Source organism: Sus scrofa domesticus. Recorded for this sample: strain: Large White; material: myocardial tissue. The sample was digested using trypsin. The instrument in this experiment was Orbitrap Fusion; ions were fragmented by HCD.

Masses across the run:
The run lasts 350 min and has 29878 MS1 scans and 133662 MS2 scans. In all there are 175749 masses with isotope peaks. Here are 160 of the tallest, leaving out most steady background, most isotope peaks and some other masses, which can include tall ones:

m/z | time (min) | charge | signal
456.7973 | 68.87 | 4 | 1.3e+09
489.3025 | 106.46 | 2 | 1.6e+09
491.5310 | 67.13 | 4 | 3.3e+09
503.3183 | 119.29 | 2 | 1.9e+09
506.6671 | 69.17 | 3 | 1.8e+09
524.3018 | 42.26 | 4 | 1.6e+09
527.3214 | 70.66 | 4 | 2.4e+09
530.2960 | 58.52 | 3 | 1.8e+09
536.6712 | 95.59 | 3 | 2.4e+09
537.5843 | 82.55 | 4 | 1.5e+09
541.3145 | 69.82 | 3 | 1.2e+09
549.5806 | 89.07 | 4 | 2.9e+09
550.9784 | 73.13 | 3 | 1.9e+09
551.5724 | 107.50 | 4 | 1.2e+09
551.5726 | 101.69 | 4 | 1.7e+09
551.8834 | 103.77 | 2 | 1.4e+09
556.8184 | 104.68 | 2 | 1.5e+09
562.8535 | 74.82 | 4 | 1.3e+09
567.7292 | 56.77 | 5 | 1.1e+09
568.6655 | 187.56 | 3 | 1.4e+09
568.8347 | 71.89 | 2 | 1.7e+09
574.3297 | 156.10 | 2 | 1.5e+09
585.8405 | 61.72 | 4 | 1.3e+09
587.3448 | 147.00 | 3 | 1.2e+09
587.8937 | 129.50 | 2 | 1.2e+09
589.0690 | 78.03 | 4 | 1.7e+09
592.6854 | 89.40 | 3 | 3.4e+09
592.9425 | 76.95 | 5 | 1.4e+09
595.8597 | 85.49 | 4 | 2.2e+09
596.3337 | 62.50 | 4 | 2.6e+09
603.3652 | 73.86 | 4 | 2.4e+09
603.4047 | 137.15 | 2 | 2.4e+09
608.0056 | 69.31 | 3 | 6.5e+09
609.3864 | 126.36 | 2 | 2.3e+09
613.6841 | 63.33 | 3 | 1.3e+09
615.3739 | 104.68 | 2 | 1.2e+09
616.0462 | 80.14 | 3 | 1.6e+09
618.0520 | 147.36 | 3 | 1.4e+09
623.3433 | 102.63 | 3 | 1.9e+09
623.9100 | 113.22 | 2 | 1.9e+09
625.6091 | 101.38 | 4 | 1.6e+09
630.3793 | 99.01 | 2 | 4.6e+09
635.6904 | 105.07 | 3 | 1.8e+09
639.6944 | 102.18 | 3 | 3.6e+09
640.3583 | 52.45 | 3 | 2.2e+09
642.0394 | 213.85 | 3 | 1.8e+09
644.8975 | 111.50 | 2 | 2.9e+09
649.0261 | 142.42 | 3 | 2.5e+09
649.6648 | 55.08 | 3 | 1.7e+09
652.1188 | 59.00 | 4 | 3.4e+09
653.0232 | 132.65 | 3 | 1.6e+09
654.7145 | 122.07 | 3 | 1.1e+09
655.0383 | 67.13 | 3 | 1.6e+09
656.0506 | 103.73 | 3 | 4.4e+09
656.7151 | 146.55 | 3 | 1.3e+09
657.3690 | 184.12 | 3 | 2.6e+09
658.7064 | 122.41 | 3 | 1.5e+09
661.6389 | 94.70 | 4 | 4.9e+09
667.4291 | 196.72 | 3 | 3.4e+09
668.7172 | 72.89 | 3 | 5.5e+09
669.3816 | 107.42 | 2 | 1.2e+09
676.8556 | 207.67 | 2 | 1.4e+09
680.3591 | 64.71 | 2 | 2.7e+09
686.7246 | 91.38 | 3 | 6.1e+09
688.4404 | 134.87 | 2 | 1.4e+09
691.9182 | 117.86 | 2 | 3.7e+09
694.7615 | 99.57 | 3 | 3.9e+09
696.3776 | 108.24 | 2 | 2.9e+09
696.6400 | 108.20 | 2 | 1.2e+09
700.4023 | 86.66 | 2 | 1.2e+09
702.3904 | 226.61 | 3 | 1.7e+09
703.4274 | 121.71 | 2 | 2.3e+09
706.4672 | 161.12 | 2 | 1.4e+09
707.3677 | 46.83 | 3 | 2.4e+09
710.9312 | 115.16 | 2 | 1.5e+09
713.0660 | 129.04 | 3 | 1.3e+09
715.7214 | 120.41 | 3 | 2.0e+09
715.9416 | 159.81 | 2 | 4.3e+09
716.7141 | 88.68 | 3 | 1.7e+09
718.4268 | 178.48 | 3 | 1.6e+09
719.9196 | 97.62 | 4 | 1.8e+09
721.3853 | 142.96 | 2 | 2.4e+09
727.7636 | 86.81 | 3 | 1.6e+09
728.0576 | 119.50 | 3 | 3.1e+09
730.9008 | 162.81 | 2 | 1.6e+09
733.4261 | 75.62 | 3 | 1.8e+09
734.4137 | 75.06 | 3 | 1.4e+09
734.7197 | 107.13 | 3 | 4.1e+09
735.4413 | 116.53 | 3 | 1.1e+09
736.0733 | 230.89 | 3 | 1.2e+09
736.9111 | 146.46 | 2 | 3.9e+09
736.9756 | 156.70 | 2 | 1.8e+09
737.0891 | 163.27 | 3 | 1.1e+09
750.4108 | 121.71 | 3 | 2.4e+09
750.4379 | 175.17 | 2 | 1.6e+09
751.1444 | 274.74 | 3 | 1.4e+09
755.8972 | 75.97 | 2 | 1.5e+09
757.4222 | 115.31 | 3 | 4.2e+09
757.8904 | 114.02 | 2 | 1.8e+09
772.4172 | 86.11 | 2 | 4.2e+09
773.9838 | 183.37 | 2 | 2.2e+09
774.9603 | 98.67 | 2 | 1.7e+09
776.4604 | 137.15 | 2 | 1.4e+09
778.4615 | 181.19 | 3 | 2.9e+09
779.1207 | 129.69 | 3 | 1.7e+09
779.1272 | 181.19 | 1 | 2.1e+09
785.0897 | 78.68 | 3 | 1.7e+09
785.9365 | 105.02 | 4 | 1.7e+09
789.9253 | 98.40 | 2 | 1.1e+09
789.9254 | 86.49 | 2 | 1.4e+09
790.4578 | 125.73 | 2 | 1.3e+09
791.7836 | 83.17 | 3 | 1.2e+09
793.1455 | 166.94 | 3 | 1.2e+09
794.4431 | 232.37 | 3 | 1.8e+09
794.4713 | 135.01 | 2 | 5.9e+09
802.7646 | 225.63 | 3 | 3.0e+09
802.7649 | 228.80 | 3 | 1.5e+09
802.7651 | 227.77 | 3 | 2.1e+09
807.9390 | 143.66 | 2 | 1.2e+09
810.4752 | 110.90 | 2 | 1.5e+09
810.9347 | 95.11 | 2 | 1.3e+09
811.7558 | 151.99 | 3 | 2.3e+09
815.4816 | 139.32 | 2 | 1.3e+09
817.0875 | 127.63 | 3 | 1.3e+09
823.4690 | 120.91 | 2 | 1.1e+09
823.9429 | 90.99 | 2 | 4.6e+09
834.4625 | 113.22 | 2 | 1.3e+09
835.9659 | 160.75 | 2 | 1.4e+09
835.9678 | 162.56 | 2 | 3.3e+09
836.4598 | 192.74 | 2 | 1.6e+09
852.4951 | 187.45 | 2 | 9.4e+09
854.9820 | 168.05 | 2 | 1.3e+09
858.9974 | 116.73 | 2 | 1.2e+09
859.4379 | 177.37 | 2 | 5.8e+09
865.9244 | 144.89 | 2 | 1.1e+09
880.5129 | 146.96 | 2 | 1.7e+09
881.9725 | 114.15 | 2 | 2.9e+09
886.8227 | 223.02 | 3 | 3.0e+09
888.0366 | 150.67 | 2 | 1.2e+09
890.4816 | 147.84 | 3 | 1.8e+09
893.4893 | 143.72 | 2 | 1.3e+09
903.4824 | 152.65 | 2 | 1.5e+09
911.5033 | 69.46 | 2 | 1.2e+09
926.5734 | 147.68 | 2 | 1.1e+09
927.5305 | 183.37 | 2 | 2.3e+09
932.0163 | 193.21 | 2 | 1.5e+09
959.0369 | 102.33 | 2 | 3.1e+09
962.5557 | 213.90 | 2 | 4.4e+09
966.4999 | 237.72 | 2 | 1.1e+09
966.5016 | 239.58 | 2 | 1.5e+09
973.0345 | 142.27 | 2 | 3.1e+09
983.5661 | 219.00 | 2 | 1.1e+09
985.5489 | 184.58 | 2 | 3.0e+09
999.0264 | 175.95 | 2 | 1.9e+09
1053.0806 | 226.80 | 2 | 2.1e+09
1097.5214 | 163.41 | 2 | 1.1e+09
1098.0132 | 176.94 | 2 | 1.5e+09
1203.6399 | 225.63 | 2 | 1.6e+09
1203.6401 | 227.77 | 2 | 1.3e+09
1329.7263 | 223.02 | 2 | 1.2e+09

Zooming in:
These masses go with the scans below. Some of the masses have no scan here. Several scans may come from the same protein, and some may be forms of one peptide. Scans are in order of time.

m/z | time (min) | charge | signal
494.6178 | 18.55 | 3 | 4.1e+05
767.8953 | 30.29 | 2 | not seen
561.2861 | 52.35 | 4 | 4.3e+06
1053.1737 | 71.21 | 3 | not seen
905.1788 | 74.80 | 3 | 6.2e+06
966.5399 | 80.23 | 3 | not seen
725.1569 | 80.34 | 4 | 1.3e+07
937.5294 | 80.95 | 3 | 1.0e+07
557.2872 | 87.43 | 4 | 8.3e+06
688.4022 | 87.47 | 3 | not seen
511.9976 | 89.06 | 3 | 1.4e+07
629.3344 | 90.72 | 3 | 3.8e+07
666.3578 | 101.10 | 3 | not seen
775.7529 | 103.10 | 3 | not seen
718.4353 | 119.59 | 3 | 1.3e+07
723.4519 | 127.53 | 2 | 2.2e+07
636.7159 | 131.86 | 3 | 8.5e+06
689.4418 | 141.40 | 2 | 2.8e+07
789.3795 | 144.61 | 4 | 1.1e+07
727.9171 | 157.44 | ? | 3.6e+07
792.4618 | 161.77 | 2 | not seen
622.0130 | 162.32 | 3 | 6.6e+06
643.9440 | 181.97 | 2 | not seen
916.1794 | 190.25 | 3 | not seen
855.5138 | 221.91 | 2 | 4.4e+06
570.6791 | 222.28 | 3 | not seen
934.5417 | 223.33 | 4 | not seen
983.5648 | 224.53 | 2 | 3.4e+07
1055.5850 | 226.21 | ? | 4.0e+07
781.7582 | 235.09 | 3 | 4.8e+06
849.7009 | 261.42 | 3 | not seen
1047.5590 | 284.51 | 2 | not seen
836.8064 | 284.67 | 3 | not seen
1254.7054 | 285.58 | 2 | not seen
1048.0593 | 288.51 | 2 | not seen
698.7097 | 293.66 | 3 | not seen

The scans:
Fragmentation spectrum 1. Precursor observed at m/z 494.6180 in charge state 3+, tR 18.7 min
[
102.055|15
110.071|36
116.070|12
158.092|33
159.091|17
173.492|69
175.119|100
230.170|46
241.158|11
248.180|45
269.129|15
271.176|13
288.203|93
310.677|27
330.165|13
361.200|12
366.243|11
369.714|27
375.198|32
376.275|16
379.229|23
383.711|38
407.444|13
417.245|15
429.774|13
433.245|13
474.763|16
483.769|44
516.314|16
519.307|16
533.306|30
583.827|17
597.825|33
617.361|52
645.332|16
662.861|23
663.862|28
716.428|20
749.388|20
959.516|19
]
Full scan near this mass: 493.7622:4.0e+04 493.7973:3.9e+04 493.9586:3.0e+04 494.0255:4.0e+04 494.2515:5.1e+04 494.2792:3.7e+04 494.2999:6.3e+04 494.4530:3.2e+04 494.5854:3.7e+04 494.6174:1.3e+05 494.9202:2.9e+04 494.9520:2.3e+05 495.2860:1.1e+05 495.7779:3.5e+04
Likeliest peptide: (+229.16)-HRNEVTVELR
Confidence: firm
Ions assigned:
- E immonium, 102.055
- H immonium, 110.071
- y1-NH3, 158.092
- y1, 175.119
- intact tag, 230.170
- y2-NH3, 271.176
- y2, 288.203
- b3-NH3++, 310.677
- EVT internal, 330.165
- b4-NH3++, 375.198
- b4++, 383.711
- y3, 417.245
- b5++, 433.245
- b6-H2O++, 474.763
- b6++, 483.769
- y4, 516.314
- b7++, 533.306
- b8++, 597.825
- y5, 617.361
- y6, 716.428
- b4-NH3, 749.388
- y8, 959.516

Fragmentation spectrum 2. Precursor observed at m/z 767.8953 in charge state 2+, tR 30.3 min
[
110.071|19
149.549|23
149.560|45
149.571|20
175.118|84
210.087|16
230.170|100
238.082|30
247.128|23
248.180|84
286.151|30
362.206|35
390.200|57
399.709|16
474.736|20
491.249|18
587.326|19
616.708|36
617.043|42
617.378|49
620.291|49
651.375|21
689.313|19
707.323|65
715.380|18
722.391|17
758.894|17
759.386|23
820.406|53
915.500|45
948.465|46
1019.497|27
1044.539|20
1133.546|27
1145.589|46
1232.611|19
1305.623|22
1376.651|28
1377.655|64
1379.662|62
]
Likeliest peptide: (+229.16)-C(+57.02)TESLQANVQR
Confidence: firm
Ions assigned:
- y1, 175.118
- intact tag, 230.170
- y2-NH3, 286.151
- a1, 362.206
- b1, 390.200
- b2, 491.249
- y5, 587.326
- b3, 620.291
- b4-H2O, 689.313
- b4, 707.323
- y6, 715.380
- precursor-H2O++, 758.894
- precursor-NH3++, 759.386
- b5, 820.406
- y8, 915.500
- b6, 948.465
- b7, 1019.497
- y9, 1044.539
- b8, 1133.546
- y10, 1145.589
- b9, 1232.611

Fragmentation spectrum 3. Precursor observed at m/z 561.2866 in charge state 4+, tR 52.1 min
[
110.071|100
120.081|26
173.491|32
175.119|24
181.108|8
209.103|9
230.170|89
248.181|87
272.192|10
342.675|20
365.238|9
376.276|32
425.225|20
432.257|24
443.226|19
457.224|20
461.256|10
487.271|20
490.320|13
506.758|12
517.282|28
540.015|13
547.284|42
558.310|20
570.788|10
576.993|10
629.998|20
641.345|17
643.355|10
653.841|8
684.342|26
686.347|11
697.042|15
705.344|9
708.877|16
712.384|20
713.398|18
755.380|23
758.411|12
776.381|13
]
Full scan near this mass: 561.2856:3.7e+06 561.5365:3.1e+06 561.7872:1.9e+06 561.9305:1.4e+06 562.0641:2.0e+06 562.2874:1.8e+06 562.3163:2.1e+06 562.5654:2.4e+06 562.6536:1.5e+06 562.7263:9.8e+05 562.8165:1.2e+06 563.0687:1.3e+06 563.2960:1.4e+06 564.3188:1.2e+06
Likeliest peptide: (+229.16)-AADAM(+15.99)AHVAGFTVAHDVSAR
Confidence: firm
Ions assigned:
- H immonium, 110.071
- F immonium, 120.081
- y1, 175.119
- AH-CO internal, 181.108
- AH internal, 209.103
- intact tag, 230.170
- y6++, 342.675
- y4, 432.257
- b7++, 457.224
- b3, 487.271
- b8++, 506.758
- y5, 547.284
- b4, 558.310
- b10++, 570.788
- b5-CH4SO, 641.345
- y6, 684.342
- b5, 705.344
- b6-CH4SO, 712.384
- y7, 755.380
- b6, 776.381

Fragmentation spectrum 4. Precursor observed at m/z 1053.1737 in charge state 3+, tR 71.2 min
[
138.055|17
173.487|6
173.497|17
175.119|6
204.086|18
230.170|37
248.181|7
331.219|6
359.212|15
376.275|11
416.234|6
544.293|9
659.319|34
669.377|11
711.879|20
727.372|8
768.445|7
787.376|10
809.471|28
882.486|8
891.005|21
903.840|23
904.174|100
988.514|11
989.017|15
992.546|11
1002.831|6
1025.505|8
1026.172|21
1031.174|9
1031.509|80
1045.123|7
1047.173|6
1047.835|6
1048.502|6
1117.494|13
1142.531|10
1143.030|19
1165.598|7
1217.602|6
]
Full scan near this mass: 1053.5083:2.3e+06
Likeliest peptide: (+229.16)-EGQDQSQDM(+15.99)ELVETRPSGDGTFQK(+229.16) with an M+1 precursor
Confidence: good
Ions assigned:
- intact tag, 230.170
- a1, 331.219
- b1, 359.212
- y1, 376.275
- b2, 416.234
- b3, 544.293
- b4, 659.319
- y11++, 711.879
- b5, 787.376
- y5, 809.471
- precursor-CH4SO+++, 1031.509
- precursor-NH3+++, 1047.173
- b8, 1117.494
- y9, 1165.598

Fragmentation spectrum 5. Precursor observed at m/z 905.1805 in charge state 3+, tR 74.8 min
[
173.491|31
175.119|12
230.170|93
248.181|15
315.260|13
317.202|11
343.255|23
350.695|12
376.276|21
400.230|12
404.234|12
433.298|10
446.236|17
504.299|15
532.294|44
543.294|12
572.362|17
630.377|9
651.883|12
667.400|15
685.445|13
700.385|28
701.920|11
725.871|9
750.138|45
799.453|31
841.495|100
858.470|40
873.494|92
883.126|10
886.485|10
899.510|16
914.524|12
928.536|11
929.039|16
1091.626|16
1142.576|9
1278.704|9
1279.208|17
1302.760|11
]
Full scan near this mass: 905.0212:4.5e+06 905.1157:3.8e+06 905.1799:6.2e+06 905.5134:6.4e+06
Likeliest peptide: (+229.16)-SSQPAVSQAGAVVSK(+229.16)PTTLPSSR
Confidence: good
Ions assigned:
- y1, 175.119
- intact tag, 230.170
- b1, 317.202
- b2, 404.234
- y4, 446.236
- a3, 504.299
- b3, 532.294
- y10++, 651.883
- b5, 700.385
- b6, 799.453
- y15-H2O++, 841.495
- y8, 858.470
- b7, 886.485
- precursor-NH3+++, 899.510
- y16++, 914.524
- b15++, 928.536
- b15++ 13C, 929.039
- y20++, 1091.626
- y10, 1302.760

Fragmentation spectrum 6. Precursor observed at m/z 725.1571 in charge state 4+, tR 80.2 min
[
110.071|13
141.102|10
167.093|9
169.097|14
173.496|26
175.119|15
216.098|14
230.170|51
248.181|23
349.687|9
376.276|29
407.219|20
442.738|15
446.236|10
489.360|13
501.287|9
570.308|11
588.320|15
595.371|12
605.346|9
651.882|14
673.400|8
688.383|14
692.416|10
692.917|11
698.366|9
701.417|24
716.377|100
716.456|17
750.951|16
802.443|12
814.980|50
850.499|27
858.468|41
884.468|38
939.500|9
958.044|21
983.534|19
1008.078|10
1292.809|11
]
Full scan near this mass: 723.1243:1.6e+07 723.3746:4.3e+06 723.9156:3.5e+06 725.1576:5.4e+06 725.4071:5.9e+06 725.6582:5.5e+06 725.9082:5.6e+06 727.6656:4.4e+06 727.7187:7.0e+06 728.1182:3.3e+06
Against scan 5, this peptide measures about 184.08 Da heavier. Recurring here: that scan's y1, y4, y8 and y10++. Shifted by that mass: scan 5's b1 to 501.287 (b3 here), b2 to 588.320 (b4 here), b3 to 716.377 (b5 here), b5 to 884.468 (b7 here), b6 to 983.534 (b8 here).
Likeliest peptide: (+229.16)-SPSSQPAVSQAGAVVSK(+229.16)PTTLPSSR
Confidence: firm
Ions assigned:
- PA-CO internal, 141.102
- PA internal, 169.097
- y1, 175.119
- SQ internal, 216.098
- intact tag, 230.170
- y4, 446.236
- b3, 501.287
- b4-H2O, 570.308
- b4, 588.320
- y10++, 651.882
- a5, 688.383
- y11-H2O++, 692.416
- y11-H2O++ 13C, 692.917
- b5-H2O, 698.366
- y11++, 701.417
- b5, 716.377
- y12++, 750.951
- y14++, 814.980
- y15++, 850.499
- y8, 858.468
- b7, 884.468
- y17++, 958.044
- b8, 983.534

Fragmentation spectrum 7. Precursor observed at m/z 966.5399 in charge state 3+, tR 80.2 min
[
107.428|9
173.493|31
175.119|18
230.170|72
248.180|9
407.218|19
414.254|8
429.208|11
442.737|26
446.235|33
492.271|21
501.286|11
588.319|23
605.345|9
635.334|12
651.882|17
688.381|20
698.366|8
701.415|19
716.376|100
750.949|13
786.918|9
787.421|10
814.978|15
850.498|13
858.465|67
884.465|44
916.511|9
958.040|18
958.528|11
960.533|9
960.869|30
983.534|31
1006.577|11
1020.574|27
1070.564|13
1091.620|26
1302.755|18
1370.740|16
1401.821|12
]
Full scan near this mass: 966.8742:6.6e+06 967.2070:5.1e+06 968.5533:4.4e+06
Same neutral mass as scan 6, in a different charge state and at about the same time. Recurring here: that scan's y4, y8, y10++, y11++, y12++, y14++, y15++ and y17++.
Likeliest peptide: (+229.16)-SPSSQPAVSQAGAVVSK(+229.16)PTTLPSSR
Confidence: firm
Ions assigned:
- y1, 175.119
- intact tag, 230.170
- b2, 414.254
- y4-NH3, 429.208
- y4, 446.235
- b3, 501.286
- b4, 588.319
- y10++, 651.882
- a5, 688.381
- b5-H2O, 698.366
- y11++, 701.415
- b5, 716.376
- y12++, 750.949
- y14++, 814.978
- y15++, 850.498
- y8, 858.465
- b7, 884.465
- y17++, 958.040
- precursor-H2O+++, 960.533
- precursor-NH3+++, 960.869
- b8, 983.534
- b17++, 1020.574
- b9, 1070.564
- y20++, 1091.620
- y10, 1302.755
- y11, 1401.821

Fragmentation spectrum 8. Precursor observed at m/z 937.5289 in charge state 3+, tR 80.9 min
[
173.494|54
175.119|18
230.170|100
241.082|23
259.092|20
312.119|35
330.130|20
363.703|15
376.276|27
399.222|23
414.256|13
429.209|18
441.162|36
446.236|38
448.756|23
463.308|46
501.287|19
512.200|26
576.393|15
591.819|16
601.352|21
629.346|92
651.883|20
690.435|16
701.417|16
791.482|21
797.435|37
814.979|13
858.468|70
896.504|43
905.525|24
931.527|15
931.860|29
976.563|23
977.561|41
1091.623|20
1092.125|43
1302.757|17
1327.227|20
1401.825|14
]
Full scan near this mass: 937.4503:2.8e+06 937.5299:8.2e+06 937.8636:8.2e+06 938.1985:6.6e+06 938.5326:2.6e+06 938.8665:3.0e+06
Against scan 7, this peptide measures about 87.03 Da lighter. The peaks in common include scan 7's y4, y8, y10, y10++, y11, y11++, y14++ and y20++. Moved by the same mass: that scan's b3 to 414.256 (b2 here), b4 to 501.287 (b3 here), b5 to 629.346 (b4 here), b7 to 797.435 (b6 here), b8 to 896.504 (b7 here).
Likeliest peptide: (+229.16)-PSSQPAVSQAGAVVSK(+229.16)PTTLPSSR
Confidence: good
Ions assigned:
- y1, 175.119
- intact tag, 230.170
- TLPS internal, 399.222
- b2, 414.256
- y4-NH3, 429.209
- y4, 446.236
- b3, 501.287
- a4, 601.352
- b4, 629.346
- y10++, 651.883
- y11++, 701.417
- b6, 797.435
- y14++, 814.979
- y8, 858.468
- b7, 896.504
- y16-H2O++, 905.525
- precursor-H2O+++, 931.527
- precursor-NH3+++, 931.860
- y20++, 1091.623
- y20++ 13C, 1092.125
- y10, 1302.757
- y11, 1401.825

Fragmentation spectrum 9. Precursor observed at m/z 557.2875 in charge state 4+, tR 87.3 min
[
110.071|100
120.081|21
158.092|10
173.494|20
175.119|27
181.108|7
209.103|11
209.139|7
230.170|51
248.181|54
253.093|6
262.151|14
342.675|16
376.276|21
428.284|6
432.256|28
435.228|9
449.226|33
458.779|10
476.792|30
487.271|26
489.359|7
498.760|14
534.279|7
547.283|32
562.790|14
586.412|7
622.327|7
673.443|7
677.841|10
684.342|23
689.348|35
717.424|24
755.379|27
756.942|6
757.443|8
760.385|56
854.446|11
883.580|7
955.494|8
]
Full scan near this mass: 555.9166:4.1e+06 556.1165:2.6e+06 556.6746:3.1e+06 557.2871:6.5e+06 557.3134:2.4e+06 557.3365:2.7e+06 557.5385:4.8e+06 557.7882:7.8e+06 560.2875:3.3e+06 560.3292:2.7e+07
Against scan 3, the neutral mass is about 16.00 Da lighter. Shared peaks include scan 3's b3, y1, y4, y5, y6, y6++ and y7. Moved by the same mass, divided by the ion's charge: scan 3's b5 to 689.348, b6 to 760.385, b7++ to 449.226, b8++ to 498.760, b10++ to 562.790.
Likeliest peptide: (+229.16)-AADAMAHVAGFTVAHDVSAR
Confidence: firm
Ions assigned:
- H immonium, 110.071
- F immonium, 120.081
- y1-NH3, 158.092
- y1, 175.119
- AH-CO internal, 181.108
- AH internal, 209.103
- intact tag, 230.170
- HD internal, 253.093
- y6++, 342.675
- y4, 432.256
- b7++, 449.226
- b3, 487.271
- b8++, 498.760
- b9++, 534.279
- y5, 547.283
- b10++, 562.790
- b12-H2O++, 677.841
- y6, 684.342
- b5, 689.348
- y7, 755.379
- b6, 760.385
- y8, 854.446
- y9, 955.494

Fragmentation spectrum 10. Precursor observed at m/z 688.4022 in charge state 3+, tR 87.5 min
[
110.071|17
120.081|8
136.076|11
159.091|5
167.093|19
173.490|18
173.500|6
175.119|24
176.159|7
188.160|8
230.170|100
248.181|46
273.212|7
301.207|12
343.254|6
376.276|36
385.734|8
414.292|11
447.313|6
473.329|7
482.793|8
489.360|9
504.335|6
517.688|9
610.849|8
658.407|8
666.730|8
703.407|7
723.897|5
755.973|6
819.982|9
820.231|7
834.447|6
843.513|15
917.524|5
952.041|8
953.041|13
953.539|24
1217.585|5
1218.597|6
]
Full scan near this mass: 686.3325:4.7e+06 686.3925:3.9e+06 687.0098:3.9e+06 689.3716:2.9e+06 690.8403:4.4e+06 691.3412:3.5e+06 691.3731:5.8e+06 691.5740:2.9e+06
Likeliest peptide: (+229.16)-ALASMC(+57.02)K(+229.16)PELQK(+229.16)
Confidence: firm
Ions assigned:
- intact tag, 230.170
- a1, 273.212
- b1, 301.207
- y1, 376.276
- b2, 414.292
- y2, 504.335
- b7++, 610.849
- b5, 703.407
- b9++, 723.897
- y5, 843.513

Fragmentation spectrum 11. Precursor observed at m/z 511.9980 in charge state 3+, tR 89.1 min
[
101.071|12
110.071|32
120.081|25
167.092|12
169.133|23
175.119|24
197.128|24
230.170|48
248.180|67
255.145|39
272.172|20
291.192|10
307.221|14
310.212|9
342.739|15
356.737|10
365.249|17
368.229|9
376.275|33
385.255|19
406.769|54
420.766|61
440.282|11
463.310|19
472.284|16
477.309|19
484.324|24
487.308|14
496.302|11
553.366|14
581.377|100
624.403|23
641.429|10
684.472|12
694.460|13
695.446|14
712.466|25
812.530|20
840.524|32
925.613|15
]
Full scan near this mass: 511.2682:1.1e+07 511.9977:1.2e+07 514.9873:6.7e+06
Likeliest peptide: (+229.16)-RALAAQLPVLPR
Confidence: firm
Ions assigned:
- Q immonium, 101.071
- PV-CO internal, 169.133
- y1, 175.119
- PV internal, 197.128
- intact tag, 230.170
- y2-NH3, 255.145
- y2, 272.172
- y5++, 291.192
- LPV internal, 310.212
- b5++, 356.737
- y3-NH3, 368.229
- y3, 385.255
- b6++, 420.766
- b2-NH3, 440.282
- b7++, 477.309
- y4, 484.324
- b3-NH3, 553.366
- y5, 581.377
- b4-NH3, 624.403
- b4, 641.429
- a5, 684.472
- y6, 694.460
- b5-NH3, 695.446
- b5, 712.466
- a6, 812.530
- b6, 840.524

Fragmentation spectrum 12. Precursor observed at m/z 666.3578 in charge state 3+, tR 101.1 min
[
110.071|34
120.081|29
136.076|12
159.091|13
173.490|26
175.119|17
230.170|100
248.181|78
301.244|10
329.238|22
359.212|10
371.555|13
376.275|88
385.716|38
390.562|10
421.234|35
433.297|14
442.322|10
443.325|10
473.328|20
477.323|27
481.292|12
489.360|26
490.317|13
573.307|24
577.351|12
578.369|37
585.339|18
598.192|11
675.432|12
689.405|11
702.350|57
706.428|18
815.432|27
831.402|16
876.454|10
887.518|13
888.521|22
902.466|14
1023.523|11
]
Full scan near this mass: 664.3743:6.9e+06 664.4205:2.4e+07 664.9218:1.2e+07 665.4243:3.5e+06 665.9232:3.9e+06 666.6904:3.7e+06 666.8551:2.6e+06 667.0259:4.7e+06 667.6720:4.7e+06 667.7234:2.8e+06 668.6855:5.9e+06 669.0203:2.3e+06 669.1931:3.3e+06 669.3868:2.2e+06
Likeliest peptide: (+229.16)-EVDELSQNFQTTK(+229.16)
Confidence: firm
Ions assigned:
- F immonium, 120.081
- intact tag, 230.170
- b1, 359.212
- y1, 376.275
- y2, 477.323
- b3, 573.307
- y3, 578.369
- y4-NH3, 689.405
- b4, 702.350
- y4, 706.428
- b5, 815.432
- b6, 902.466

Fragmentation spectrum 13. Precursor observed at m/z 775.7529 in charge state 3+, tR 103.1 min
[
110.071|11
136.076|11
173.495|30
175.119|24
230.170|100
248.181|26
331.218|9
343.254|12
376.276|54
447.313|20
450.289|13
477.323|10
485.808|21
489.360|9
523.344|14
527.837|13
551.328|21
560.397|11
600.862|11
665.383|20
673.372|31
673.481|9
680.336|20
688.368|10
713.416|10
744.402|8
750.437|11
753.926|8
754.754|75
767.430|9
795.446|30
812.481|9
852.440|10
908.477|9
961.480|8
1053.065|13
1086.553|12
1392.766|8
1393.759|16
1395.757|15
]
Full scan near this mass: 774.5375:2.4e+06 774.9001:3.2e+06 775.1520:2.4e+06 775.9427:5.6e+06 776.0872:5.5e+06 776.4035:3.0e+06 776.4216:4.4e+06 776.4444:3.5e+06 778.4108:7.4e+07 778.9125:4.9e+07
Likeliest peptide: (+229.16)-VNGNVVQSSNTNQMVFK(+229.16) with an M+1 precursor
Confidence: fair
Ions assigned:
- intact tag, 230.170
- y1, 376.276
- y2, 523.344
- b5, 713.416
- b6-NH3, 795.446
- b6, 812.481

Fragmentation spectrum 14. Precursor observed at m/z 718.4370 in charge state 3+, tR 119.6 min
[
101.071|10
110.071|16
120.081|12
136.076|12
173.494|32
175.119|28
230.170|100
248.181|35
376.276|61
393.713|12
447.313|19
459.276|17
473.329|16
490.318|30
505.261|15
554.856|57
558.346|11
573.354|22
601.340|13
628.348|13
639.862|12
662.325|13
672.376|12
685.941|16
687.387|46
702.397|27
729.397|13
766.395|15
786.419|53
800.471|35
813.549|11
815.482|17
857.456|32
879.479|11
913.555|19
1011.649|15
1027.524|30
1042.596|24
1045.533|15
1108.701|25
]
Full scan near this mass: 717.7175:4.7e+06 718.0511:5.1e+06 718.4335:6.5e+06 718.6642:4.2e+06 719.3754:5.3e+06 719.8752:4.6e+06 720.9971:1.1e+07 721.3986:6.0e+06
Likeliest peptide: unknown
Some peaks fit a peptide that may have been co-isolated: (+229.16)-TQVELLEPPTPALK(+229.16)R (3+), giving y1 175.119, b2 459.276, b3 558.346, b4 687.387, b5 800.471, y5 813.549, b6 913.555, y7 1011.649, b7 1042.596, y8 1108.701

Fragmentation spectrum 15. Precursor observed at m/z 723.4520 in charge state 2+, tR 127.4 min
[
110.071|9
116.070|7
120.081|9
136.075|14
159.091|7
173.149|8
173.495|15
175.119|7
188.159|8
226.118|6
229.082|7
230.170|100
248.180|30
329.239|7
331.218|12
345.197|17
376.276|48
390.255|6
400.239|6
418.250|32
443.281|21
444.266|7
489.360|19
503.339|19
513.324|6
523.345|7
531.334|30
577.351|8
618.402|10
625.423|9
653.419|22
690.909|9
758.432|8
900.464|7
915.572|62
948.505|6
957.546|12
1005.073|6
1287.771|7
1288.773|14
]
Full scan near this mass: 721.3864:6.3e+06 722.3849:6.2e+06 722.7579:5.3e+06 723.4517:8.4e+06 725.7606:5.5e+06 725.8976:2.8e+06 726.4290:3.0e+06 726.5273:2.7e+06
Likeliest peptide: (+229.16)-TSLPSLELK(+229.16)
Confidence: firm
Ions assigned:
- intact tag, 230.170
- b1, 331.218
- y1, 376.276
- a2, 390.255
- b2-H2O, 400.239
- b2, 418.250
- y2, 489.360
- a3, 503.339
- b3-H2O, 513.324
- b3, 531.334
- y3, 618.402
- y6, 915.572
- b7, 957.546

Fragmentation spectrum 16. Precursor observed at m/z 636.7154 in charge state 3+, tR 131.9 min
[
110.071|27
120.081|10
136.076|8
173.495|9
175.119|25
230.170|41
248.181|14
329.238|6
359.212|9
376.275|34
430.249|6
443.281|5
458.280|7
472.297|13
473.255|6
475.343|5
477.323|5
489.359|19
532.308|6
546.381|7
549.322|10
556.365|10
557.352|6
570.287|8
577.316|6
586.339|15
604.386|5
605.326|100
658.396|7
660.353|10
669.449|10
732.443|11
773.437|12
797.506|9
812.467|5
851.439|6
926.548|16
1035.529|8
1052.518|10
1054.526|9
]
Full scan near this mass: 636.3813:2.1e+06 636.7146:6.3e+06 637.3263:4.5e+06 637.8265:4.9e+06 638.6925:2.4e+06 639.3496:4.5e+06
Likeliest peptide: (+229.16)-VNLLQEHLQDLK(+229.16)
Confidence: firm
Ions assigned:
- H immonium, 110.071
- intact tag, 230.170
- b1, 329.238
- y1, 376.275
- b2, 443.281
- y2, 489.359
- b7++, 532.308
- b3, 556.365
- y3, 604.386
- b4, 669.449
- y4, 732.443
- b5, 797.506
- b6, 926.548

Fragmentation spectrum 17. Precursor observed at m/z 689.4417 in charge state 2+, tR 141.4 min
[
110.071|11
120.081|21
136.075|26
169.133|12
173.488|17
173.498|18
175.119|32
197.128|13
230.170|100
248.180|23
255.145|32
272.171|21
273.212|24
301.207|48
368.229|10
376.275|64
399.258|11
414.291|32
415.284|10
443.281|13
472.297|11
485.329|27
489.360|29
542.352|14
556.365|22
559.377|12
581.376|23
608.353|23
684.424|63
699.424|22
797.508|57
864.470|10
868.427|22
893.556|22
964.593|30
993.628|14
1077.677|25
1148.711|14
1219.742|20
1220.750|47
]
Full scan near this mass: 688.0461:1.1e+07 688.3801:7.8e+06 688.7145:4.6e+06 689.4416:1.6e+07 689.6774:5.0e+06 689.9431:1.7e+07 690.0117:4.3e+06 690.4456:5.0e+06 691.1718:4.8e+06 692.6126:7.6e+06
Relative to scan 11, the neutral mass is about 156.10 Da lighter. Shared peaks include scan 11's y1, y2 and y5. Moved by the same mass: scan 11's b4 to 485.329 (b3 here), b5 to 556.365 (b4 here), b6 to 684.424 (b5 here).
Likeliest peptide: (+229.16)-ALAAQLPVLPR
Confidence: firm
Ions assigned:
- PV-CO internal, 169.133
- y1, 175.119
- PV internal, 197.128
- intact tag, 230.170
- y2-NH3, 255.145
- y2, 272.171
- a1, 273.212
- b1, 301.207
- y3-NH3, 368.229
- b2, 414.291
- b3, 485.329
- b4, 556.365
- y5, 581.376
- b5, 684.424
- b6, 797.508
- y8, 893.556
- y9, 964.593
- b8, 993.628
- y10, 1077.677

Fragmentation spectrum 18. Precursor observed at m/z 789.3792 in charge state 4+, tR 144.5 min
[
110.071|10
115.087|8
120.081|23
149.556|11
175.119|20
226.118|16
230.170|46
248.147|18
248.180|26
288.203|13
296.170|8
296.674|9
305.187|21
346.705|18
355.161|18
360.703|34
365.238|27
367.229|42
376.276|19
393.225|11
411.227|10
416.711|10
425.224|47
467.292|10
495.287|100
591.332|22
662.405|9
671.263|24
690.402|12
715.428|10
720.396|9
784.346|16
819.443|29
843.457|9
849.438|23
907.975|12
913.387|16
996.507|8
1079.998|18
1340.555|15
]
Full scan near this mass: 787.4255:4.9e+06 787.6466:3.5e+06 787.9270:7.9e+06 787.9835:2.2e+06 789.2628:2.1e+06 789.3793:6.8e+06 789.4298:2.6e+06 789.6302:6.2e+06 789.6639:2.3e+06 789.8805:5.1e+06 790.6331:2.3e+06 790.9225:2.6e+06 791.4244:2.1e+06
Likeliest peptide: no reliable match

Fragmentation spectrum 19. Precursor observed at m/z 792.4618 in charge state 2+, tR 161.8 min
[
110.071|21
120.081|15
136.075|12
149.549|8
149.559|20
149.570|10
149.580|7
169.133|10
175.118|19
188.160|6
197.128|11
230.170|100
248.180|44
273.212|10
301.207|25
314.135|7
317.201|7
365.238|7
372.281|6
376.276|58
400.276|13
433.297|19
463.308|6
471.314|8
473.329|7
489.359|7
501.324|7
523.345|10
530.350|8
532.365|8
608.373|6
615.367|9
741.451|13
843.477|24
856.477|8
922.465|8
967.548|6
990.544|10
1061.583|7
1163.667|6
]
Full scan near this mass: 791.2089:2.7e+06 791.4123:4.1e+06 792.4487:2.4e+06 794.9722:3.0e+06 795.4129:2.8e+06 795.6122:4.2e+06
Likeliest peptide: (+229.16)-AVTNLDFAFK(+229.16)
Confidence: firm
Ions assigned:
- F immonium, 120.081
- intact tag, 230.170
- a1, 273.212
- b1, 301.207
- a2, 372.281
- y1, 376.276
- b2, 400.276
- a3, 473.329
- b3, 501.324
- y2, 523.345
- b4, 615.367
- y4, 741.451
- b6, 843.477
- y5, 856.477
- b7, 990.544
- b8, 1061.583

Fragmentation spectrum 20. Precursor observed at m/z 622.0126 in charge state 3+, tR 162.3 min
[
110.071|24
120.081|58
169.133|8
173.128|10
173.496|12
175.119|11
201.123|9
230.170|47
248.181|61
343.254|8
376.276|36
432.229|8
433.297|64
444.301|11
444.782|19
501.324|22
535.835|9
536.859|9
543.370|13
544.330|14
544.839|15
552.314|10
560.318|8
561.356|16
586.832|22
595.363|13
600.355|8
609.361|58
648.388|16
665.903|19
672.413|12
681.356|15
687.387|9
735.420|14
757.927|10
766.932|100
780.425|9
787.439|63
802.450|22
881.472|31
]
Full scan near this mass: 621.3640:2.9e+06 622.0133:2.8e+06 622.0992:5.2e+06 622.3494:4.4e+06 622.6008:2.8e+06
Likeliest peptide: (+229.16)-LTVEDPVTVEYITR
Confidence: firm
Ions assigned:
- y1, 175.119
- intact tag, 230.170
- b1, 343.254
- b2, 444.301
- b3, 543.370
- y4, 552.314
- b4, 672.413
- y5, 681.356
- y6, 780.425
- b5, 787.439
- y7, 881.472

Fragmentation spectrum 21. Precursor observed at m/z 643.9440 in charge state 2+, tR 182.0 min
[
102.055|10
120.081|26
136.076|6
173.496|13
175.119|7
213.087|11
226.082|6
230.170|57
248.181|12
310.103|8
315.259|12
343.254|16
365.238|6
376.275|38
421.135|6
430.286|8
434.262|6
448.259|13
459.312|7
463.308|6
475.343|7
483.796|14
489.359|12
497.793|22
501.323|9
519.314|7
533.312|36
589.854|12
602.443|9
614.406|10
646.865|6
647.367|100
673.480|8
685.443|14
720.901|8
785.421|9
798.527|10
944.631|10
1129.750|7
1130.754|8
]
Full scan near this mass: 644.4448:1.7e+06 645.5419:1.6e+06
Likeliest peptide: (+229.16)-ISALALLK(+229.16)
Confidence: firm
Ions assigned:
- intact tag, 230.170
- a1, 315.259
- b1, 343.254
- y1, 376.275
- b2, 430.286
- y2, 489.359
- b3, 501.323
- y3, 602.443
- b4, 614.406
- y4, 673.480
- b5, 685.443
- b6, 798.527
- y7, 944.631

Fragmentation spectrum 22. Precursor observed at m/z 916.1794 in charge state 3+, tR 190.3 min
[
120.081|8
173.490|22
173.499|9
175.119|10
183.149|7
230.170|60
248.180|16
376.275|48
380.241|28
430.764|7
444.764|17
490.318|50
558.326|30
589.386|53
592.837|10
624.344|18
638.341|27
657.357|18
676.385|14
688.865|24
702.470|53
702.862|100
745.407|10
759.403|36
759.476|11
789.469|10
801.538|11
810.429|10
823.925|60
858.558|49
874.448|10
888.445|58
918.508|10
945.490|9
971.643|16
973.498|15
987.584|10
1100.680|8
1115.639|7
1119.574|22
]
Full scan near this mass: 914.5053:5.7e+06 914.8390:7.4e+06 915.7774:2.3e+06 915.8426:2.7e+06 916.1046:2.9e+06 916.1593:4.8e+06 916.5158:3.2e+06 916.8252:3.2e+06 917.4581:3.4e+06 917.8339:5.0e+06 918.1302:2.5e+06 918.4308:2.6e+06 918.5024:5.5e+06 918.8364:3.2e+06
Likeliest peptide: (+229.16)-K(+229.16)GDEVQC(+57.02)EIEELGVIVNK(+229.16)
Confidence: firm
Ions assigned:
- intact tag, 230.170
- y1, 376.275
- b3++, 380.241
- b4++, 444.764
- y2, 490.318
- b6++, 558.326
- y3, 589.386
- b7++, 638.341
- y4, 702.470
- b8++, 702.862
- b9++, 759.403
- b3, 759.476
- y5, 801.538
- b10++, 823.925
- y6, 858.558
- b11++, 888.445
- y7, 971.643
- b13++, 973.498
- b5, 987.584
- y8, 1100.680
- b6, 1115.639

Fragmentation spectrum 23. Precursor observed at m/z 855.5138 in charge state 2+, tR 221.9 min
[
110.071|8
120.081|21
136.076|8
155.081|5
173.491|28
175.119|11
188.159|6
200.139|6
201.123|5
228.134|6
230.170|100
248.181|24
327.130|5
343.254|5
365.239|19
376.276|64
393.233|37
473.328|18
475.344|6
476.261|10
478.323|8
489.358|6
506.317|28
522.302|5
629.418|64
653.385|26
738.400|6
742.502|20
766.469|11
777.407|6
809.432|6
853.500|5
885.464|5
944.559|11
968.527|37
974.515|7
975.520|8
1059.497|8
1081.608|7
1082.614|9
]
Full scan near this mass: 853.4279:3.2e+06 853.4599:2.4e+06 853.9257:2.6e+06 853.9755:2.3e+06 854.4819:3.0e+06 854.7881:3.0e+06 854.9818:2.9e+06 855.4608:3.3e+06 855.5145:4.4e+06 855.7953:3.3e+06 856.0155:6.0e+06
Likeliest peptide: (+229.16)-YLFLSDLPGVK(+229.16)
Confidence: firm
Ions assigned:
- F immonium, 120.081
- Y immonium, 136.076
- PG internal, 155.081
- LS internal, 201.123
- intact tag, 230.170
- a1, 365.239
- y1, 376.276
- b1, 393.233
- y2, 475.344
- a2, 478.323
- b2, 506.317
- y4, 629.418
- b3, 653.385
- y5, 742.502
- b4, 766.469
- b5, 853.500
- y7, 944.559
- b6, 968.527
- b7, 1081.608
- b7 13C, 1082.614

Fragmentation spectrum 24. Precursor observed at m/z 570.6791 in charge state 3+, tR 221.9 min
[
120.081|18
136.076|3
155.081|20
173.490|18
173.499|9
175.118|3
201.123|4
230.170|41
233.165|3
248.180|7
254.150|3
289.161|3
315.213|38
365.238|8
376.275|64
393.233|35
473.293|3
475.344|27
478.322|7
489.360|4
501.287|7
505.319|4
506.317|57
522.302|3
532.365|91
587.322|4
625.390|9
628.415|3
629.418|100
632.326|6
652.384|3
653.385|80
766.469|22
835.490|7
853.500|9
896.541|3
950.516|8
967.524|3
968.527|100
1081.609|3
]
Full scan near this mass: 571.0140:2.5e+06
Same neutral mass as scan 23, in a different charge state and at about the same time. The peaks in common include that scan's b3, b4, b5, b6, b7, y1, y2 and y4.
Likeliest peptide: (+229.16)-YLFLSDLPGVK(+229.16)
Confidence: firm
Ions assigned:
- F immonium, 120.081
- Y immonium, 136.076
- PG internal, 155.081
- LS internal, 201.123
- intact tag, 230.170
- PGV internal, 254.150
- y4++, 315.213
- a1, 365.238
- y1, 376.275
- b1, 393.233
- y2, 475.344
- a2, 478.322
- b2, 506.317
- y3, 532.365
- a3, 625.390
- y4, 629.418
- b3, 653.385
- b4, 766.469
- b5-H2O, 835.490
- b5, 853.500
- b6-H2O, 950.516
- b6, 968.527
- b7, 1081.609

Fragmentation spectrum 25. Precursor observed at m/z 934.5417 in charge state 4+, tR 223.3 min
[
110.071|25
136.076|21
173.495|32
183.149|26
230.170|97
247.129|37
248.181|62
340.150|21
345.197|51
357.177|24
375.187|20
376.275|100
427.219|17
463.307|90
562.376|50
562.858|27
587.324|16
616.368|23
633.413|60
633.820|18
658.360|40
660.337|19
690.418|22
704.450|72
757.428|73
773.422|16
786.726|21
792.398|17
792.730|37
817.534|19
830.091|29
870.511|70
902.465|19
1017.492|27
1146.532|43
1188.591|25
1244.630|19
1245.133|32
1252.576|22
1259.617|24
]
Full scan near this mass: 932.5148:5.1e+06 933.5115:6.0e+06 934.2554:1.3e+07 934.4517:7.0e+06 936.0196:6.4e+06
Likeliest peptide: (+229.16)-TK(+229.16)PPLEPGTILYEAELSQFAEDIK(+229.16)K(+229.16) with an M+1 precursor
Confidence: tentative
Ions assigned:
- Y immonium, 136.076
- intact tag, 230.170
- y1, 376.275
- b6++, 562.858
- b9++, 690.418

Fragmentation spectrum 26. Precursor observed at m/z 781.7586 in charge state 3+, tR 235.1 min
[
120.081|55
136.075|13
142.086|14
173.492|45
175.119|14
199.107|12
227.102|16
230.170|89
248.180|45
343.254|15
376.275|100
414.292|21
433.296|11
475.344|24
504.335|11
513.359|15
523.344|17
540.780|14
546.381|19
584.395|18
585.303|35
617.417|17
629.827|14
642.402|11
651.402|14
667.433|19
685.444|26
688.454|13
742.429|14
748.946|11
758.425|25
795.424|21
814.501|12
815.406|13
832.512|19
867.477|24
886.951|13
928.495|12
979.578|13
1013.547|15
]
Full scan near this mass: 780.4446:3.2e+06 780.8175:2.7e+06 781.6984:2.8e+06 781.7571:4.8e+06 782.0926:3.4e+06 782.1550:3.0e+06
Likeliest peptide: (+229.16)-IAVATFFPEN(+0.98)GVSEFQK(+229.16)
Confidence: good
Ions assigned:
- F immonium, 120.081
- intact tag, 230.170
- b1, 343.254
- y1, 376.275
- b2, 414.292
- y2, 504.335
- b3, 513.359
- b4, 584.395
- y3, 651.402
- b5-H2O, 667.433
- b5, 685.444
- b6-H2O, 814.501
- b6, 832.512
- y5, 867.477
- b7, 979.578

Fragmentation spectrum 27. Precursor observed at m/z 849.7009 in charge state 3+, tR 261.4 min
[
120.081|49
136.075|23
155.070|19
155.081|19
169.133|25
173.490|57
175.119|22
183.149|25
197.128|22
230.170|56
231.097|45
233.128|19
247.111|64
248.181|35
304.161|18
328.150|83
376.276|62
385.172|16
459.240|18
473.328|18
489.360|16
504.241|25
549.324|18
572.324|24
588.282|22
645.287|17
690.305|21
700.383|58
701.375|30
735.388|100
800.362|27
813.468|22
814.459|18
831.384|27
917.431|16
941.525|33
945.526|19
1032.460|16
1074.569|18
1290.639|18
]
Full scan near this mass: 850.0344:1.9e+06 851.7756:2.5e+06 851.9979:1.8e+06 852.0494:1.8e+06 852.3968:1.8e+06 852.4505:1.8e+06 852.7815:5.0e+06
Likeliest peptide: no confident match

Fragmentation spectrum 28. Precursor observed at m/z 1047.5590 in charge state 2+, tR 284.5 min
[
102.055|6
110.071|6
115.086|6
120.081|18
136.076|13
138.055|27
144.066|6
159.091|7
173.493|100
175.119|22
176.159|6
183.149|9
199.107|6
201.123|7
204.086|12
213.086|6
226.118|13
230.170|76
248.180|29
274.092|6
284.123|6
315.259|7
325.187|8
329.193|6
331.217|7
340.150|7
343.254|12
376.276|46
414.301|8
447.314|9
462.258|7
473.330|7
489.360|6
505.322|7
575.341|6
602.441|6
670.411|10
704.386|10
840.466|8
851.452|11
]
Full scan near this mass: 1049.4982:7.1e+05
Likeliest peptide: (+229.16)-TMLEFLEQGEAALSVAR
Confidence: good
Ions assigned:
- E immonium, 102.055
- F immonium, 120.081
- y1, 175.119
- intact tag, 230.170
- b1, 331.217
- b2, 462.258
- b3, 575.341
- b4, 704.386
- b5, 851.452

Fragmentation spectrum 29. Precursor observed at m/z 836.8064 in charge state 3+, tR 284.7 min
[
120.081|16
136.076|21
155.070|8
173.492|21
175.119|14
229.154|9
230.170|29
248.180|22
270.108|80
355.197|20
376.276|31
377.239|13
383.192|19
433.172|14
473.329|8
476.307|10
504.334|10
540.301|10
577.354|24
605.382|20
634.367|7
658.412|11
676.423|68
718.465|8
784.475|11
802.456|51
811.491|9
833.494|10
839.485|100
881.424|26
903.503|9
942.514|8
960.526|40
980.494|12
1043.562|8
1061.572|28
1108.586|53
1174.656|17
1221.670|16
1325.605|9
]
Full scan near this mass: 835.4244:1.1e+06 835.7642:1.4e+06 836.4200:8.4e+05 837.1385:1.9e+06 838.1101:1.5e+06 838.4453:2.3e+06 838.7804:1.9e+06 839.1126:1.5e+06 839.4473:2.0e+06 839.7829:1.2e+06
Likeliest peptide: (+229.16)-FVTVYPGDIILTGTPAGVGVFR
Confidence: firm
Ions assigned:
- F immonium, 120.081
- Y immonium, 136.076
- y1, 175.119
- intact tag, 230.170
- PGD internal, 270.108
- b1, 377.239
- PGDI internal, 383.192
- YPGD internal, 433.172
- b2, 476.307
- b3, 577.354
- y6, 634.367
- b4-H2O, 658.412
- b4, 676.423
- y8, 802.456
- a5, 811.491
- b5, 839.485
- y9, 903.503
- y10-H2O, 942.514
- y10, 960.526
- y11-H2O, 1043.562
- y11, 1061.572
- b8, 1108.586
- y12, 1174.656
- b9, 1221.670

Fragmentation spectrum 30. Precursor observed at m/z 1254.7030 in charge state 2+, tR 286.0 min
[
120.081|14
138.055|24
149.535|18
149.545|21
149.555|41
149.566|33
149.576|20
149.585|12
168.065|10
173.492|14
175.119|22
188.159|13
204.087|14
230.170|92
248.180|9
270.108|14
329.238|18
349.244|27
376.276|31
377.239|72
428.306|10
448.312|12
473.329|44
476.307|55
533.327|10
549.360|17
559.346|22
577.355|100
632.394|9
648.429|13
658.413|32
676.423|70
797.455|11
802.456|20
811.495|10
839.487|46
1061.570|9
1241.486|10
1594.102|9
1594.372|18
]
The same neutral mass as scan 29, in a different charge state. Recurring here: scan 29's b1, b2, b3, b4, b5, y1, y8 and y11.
Likeliest peptide: (+229.16)-FVTVYPGDIILTGTPAGVGVFR
Confidence: fair
Competing matches: (+229.16)-FVTVYPGDIILTGTPAVGGVFR, speculative
The peaks leave doubt about the order of one residue pair.
Ions assigned under the best match:
- F immonium, 120.081
- y1, 175.119
- intact tag, 230.170
- PGD internal, 270.108
- a1, 349.244
- b1, 377.239
- a2, 448.312
- b2, 476.307
- a3, 549.360
- b3-H2O, 559.346
- b3, 577.355
- a4, 648.429
- b4-H2O, 658.413
- b4, 676.423
- y8, 802.456
- a5, 811.495
- b5, 839.487
- y11, 1061.570

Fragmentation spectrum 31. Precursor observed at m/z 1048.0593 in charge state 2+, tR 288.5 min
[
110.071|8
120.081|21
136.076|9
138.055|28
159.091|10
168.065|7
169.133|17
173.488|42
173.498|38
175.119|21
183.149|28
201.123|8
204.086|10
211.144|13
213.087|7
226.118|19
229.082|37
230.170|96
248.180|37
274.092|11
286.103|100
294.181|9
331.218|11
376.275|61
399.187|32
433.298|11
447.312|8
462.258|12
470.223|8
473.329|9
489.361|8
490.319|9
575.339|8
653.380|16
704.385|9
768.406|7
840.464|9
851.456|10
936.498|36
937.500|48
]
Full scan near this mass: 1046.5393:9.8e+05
Likeliest peptide: (+229.16)-TMLEFLEQGEAALSVAR with an M+1 precursor
Confidence: fair
Ions assigned:
- F immonium, 120.081
- y1, 175.119
- intact tag, 230.170
- b1, 331.218
- b2, 462.258
- b3, 575.339
- b4, 704.385
- b5, 851.456

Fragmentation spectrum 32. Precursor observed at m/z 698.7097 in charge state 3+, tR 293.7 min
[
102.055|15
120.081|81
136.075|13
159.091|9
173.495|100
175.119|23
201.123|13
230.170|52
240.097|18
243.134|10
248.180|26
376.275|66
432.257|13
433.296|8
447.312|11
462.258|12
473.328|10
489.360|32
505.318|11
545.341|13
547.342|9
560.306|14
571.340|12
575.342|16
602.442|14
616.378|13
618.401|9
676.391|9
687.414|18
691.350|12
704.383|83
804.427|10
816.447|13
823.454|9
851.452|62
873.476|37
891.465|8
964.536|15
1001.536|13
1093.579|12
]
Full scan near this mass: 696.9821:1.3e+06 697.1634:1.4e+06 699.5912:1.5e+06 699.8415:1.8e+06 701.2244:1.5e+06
The same neutral mass as scan 28, at another charge, but 9 min later. The peaks in common include scan 28's b2, b3, b4, b5 and y1.
Likeliest peptide: (+229.16)-TMLEFLEQGEAALSVAR
Confidence: firm
Ions assigned:
- E immonium, 102.055
- F immonium, 120.081
- y1, 175.119
- LS internal, 201.123
- intact tag, 230.170
- LE internal, 243.134
- y4, 432.257
- b2, 462.258
- y5, 545.341
- a3, 547.342
- b3, 575.342
- y6, 616.378
- a4, 676.391
- y7, 687.414
- b4, 704.383
- a5, 823.454
- b5, 851.452
- y9, 873.476
- b6, 964.536
- y10, 1001.536
- b7, 1093.579

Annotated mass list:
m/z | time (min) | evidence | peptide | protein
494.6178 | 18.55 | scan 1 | (+229.16)-HRNEVTVELR | KPNA3
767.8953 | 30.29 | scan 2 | (+229.16)-C(+57.02)TESLQANVQR | 60S ribosomal protein L13 (A0A8D0RLQ4)
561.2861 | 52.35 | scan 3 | (+229.16)-AADAM(+15.99)AHVAGFTVAHDVSAR | Fumarylacetoacetase-like C-terminal domain-containing protein (A0A8D0YUC4)
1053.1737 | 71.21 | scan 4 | (+229.16)-EGQDQSQDM(+15.99)ELVETRPSGDGTFQK(+229.16) with an M+1 precursor | SLA-1
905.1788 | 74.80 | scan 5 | (+229.16)-SSQPAVSQAGAVVSK(+229.16)PTTLPSSR | NDUFS7
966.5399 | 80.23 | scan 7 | (+229.16)-SPSSQPAVSQAGAVVSK(+229.16)PTTLPSSR | NDUFS7
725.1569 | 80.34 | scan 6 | (+229.16)-SPSSQPAVSQAGAVVSK(+229.16)PTTLPSSR | NDUFS7
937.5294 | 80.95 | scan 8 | (+229.16)-PSSQPAVSQAGAVVSK(+229.16)PTTLPSSR | NDUFS7
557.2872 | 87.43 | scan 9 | (+229.16)-AADAMAHVAGFTVAHDVSAR | Fumarylacetoacetase-like C-terminal domain-containing protein (A0A8D0YUC4)
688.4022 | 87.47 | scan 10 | (+229.16)-ALASMC(+57.02)K(+229.16)PELQK(+229.16) | Niban 1/2/3 domain-containing protein (A0A8D0MTK6)
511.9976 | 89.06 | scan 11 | (+229.16)-RALAAQLPVLPR | Fumarylacetoacetase-like C-terminal domain-containing protein (A0A8D0YUC4)
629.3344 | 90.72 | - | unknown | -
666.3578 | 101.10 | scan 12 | (+229.16)-EVDELSQNFQTTK(+229.16) | Niban 1/2/3 domain-containing protein (A0A8D0MTK6)
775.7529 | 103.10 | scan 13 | (+229.16)-VNGNVVQSSNTNQMVFK(+229.16) with an M+1 precursor (uncertain) | Fumarylacetoacetase-like C-terminal domain-containing protein (A0A8D0YUC4), if the peptide is right
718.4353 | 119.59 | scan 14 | unknown | -
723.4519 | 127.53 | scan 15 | (+229.16)-TSLPSLELK(+229.16) | DMAC2L
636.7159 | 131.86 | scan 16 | (+229.16)-VNLLQEHLQDLK(+229.16) | Niban 1/2/3 domain-containing protein (A0A8D0MTK6)
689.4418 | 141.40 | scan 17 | (+229.16)-ALAAQLPVLPR | Fumarylacetoacetase-like C-terminal domain-containing protein (A0A8D0YUC4)
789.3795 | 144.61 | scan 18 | unknown | -
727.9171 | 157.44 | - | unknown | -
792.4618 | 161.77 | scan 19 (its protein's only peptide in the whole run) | (+229.16)-AVTNLDFAFK(+229.16) | Beta-hexosaminidase (A0A4X1TFS8) (rests on one peptide)
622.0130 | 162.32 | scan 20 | (+229.16)-LTVEDPVTVEYITR | PSMA7
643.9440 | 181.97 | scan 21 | (+229.16)-ISALALLK(+229.16) | COP9 signalosome complex subunit 5 (A0A4X1UW46)
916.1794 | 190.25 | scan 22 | (+229.16)-K(+229.16)GDEVQC(+57.02)EIEELGVIVNK(+229.16) | Fumarylacetoacetase-like C-terminal domain-containing protein (A0A8D0YUC4)
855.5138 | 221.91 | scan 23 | (+229.16)-YLFLSDLPGVK(+229.16) | DMAC2L
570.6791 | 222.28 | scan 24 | (+229.16)-YLFLSDLPGVK(+229.16) | DMAC2L
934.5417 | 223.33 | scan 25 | (+229.16)-TK(+229.16)PPLEPGTILYEAELSQFAEDIK(+229.16)K(+229.16) with an M+1 precursor (uncertain) | Niban 1/2/3 domain-containing protein (A0A8D0MTK6), if the peptide is right
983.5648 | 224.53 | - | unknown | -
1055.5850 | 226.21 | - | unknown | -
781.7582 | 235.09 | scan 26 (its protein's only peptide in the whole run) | (+229.16)-IAVATFFPEN(+0.98)GVSEFQK(+229.16) | THNSL1 (rests on one peptide)
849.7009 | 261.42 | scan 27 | unknown | -
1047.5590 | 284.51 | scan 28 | (+229.16)-TMLEFLEQGEAALSVAR | Fumarylacetoacetase-like C-terminal domain-containing protein (A0A8D0YUC4)
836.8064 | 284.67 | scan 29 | (+229.16)-FVTVYPGDIILTGTPAGVGVFR | Fumarylacetoacetase-like C-terminal domain-containing protein (A0A8D0YUC4)
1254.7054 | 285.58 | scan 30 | (+229.16)-FVTVYPGDIILTGTPAGVGVFR (uncertain) | Fumarylacetoacetase-like C-terminal domain-containing protein (A0A8D0YUC4), if the peptide is right
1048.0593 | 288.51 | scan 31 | (+229.16)-TMLEFLEQGEAALSVAR with an M+1 precursor (uncertain) | Fumarylacetoacetase-like C-terminal domain-containing protein (A0A8D0YUC4), if the peptide is right
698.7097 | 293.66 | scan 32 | (+229.16)-TMLEFLEQGEAALSVAR | Fumarylacetoacetase-like C-terminal domain-containing protein (A0A8D0YUC4)

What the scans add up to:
- Scans 3, 9, 11, 17, 22, 28, 29 and 32: 6 peptides of Fumarylacetoacetase-like C-terminal domain-containing protein (A0A8D0YUC4). These scans cover residues 64-92, 192-211, 283-304 and 312-329 of its 331 residues. Scans 13, 30 and 31 may belong here too.
- Scans 5, 6, 7 and 8: 3 peptides of NADH:ubiquinone oxidoreductase core subunit S7 (NDUFS7, A0A8D1ELJ5). These scans cover residues 85-109 of its 303 residues.
- Scans 10, 12 and 16: 3 peptides of Niban 1/2/3 domain-containing protein (A0A8D0MTK6). These scans cover residues 372-384, 413-424 and 511-522 of its 934 residues. Scan 25 may belong here too.
- Scans 15, 23 and 24: 2 peptides of ATP synthase subunit s, mitochondrial (DMAC2L, A0A4X1SG93). These scans cover residues 214-224 and 235-243 of its 247 residues.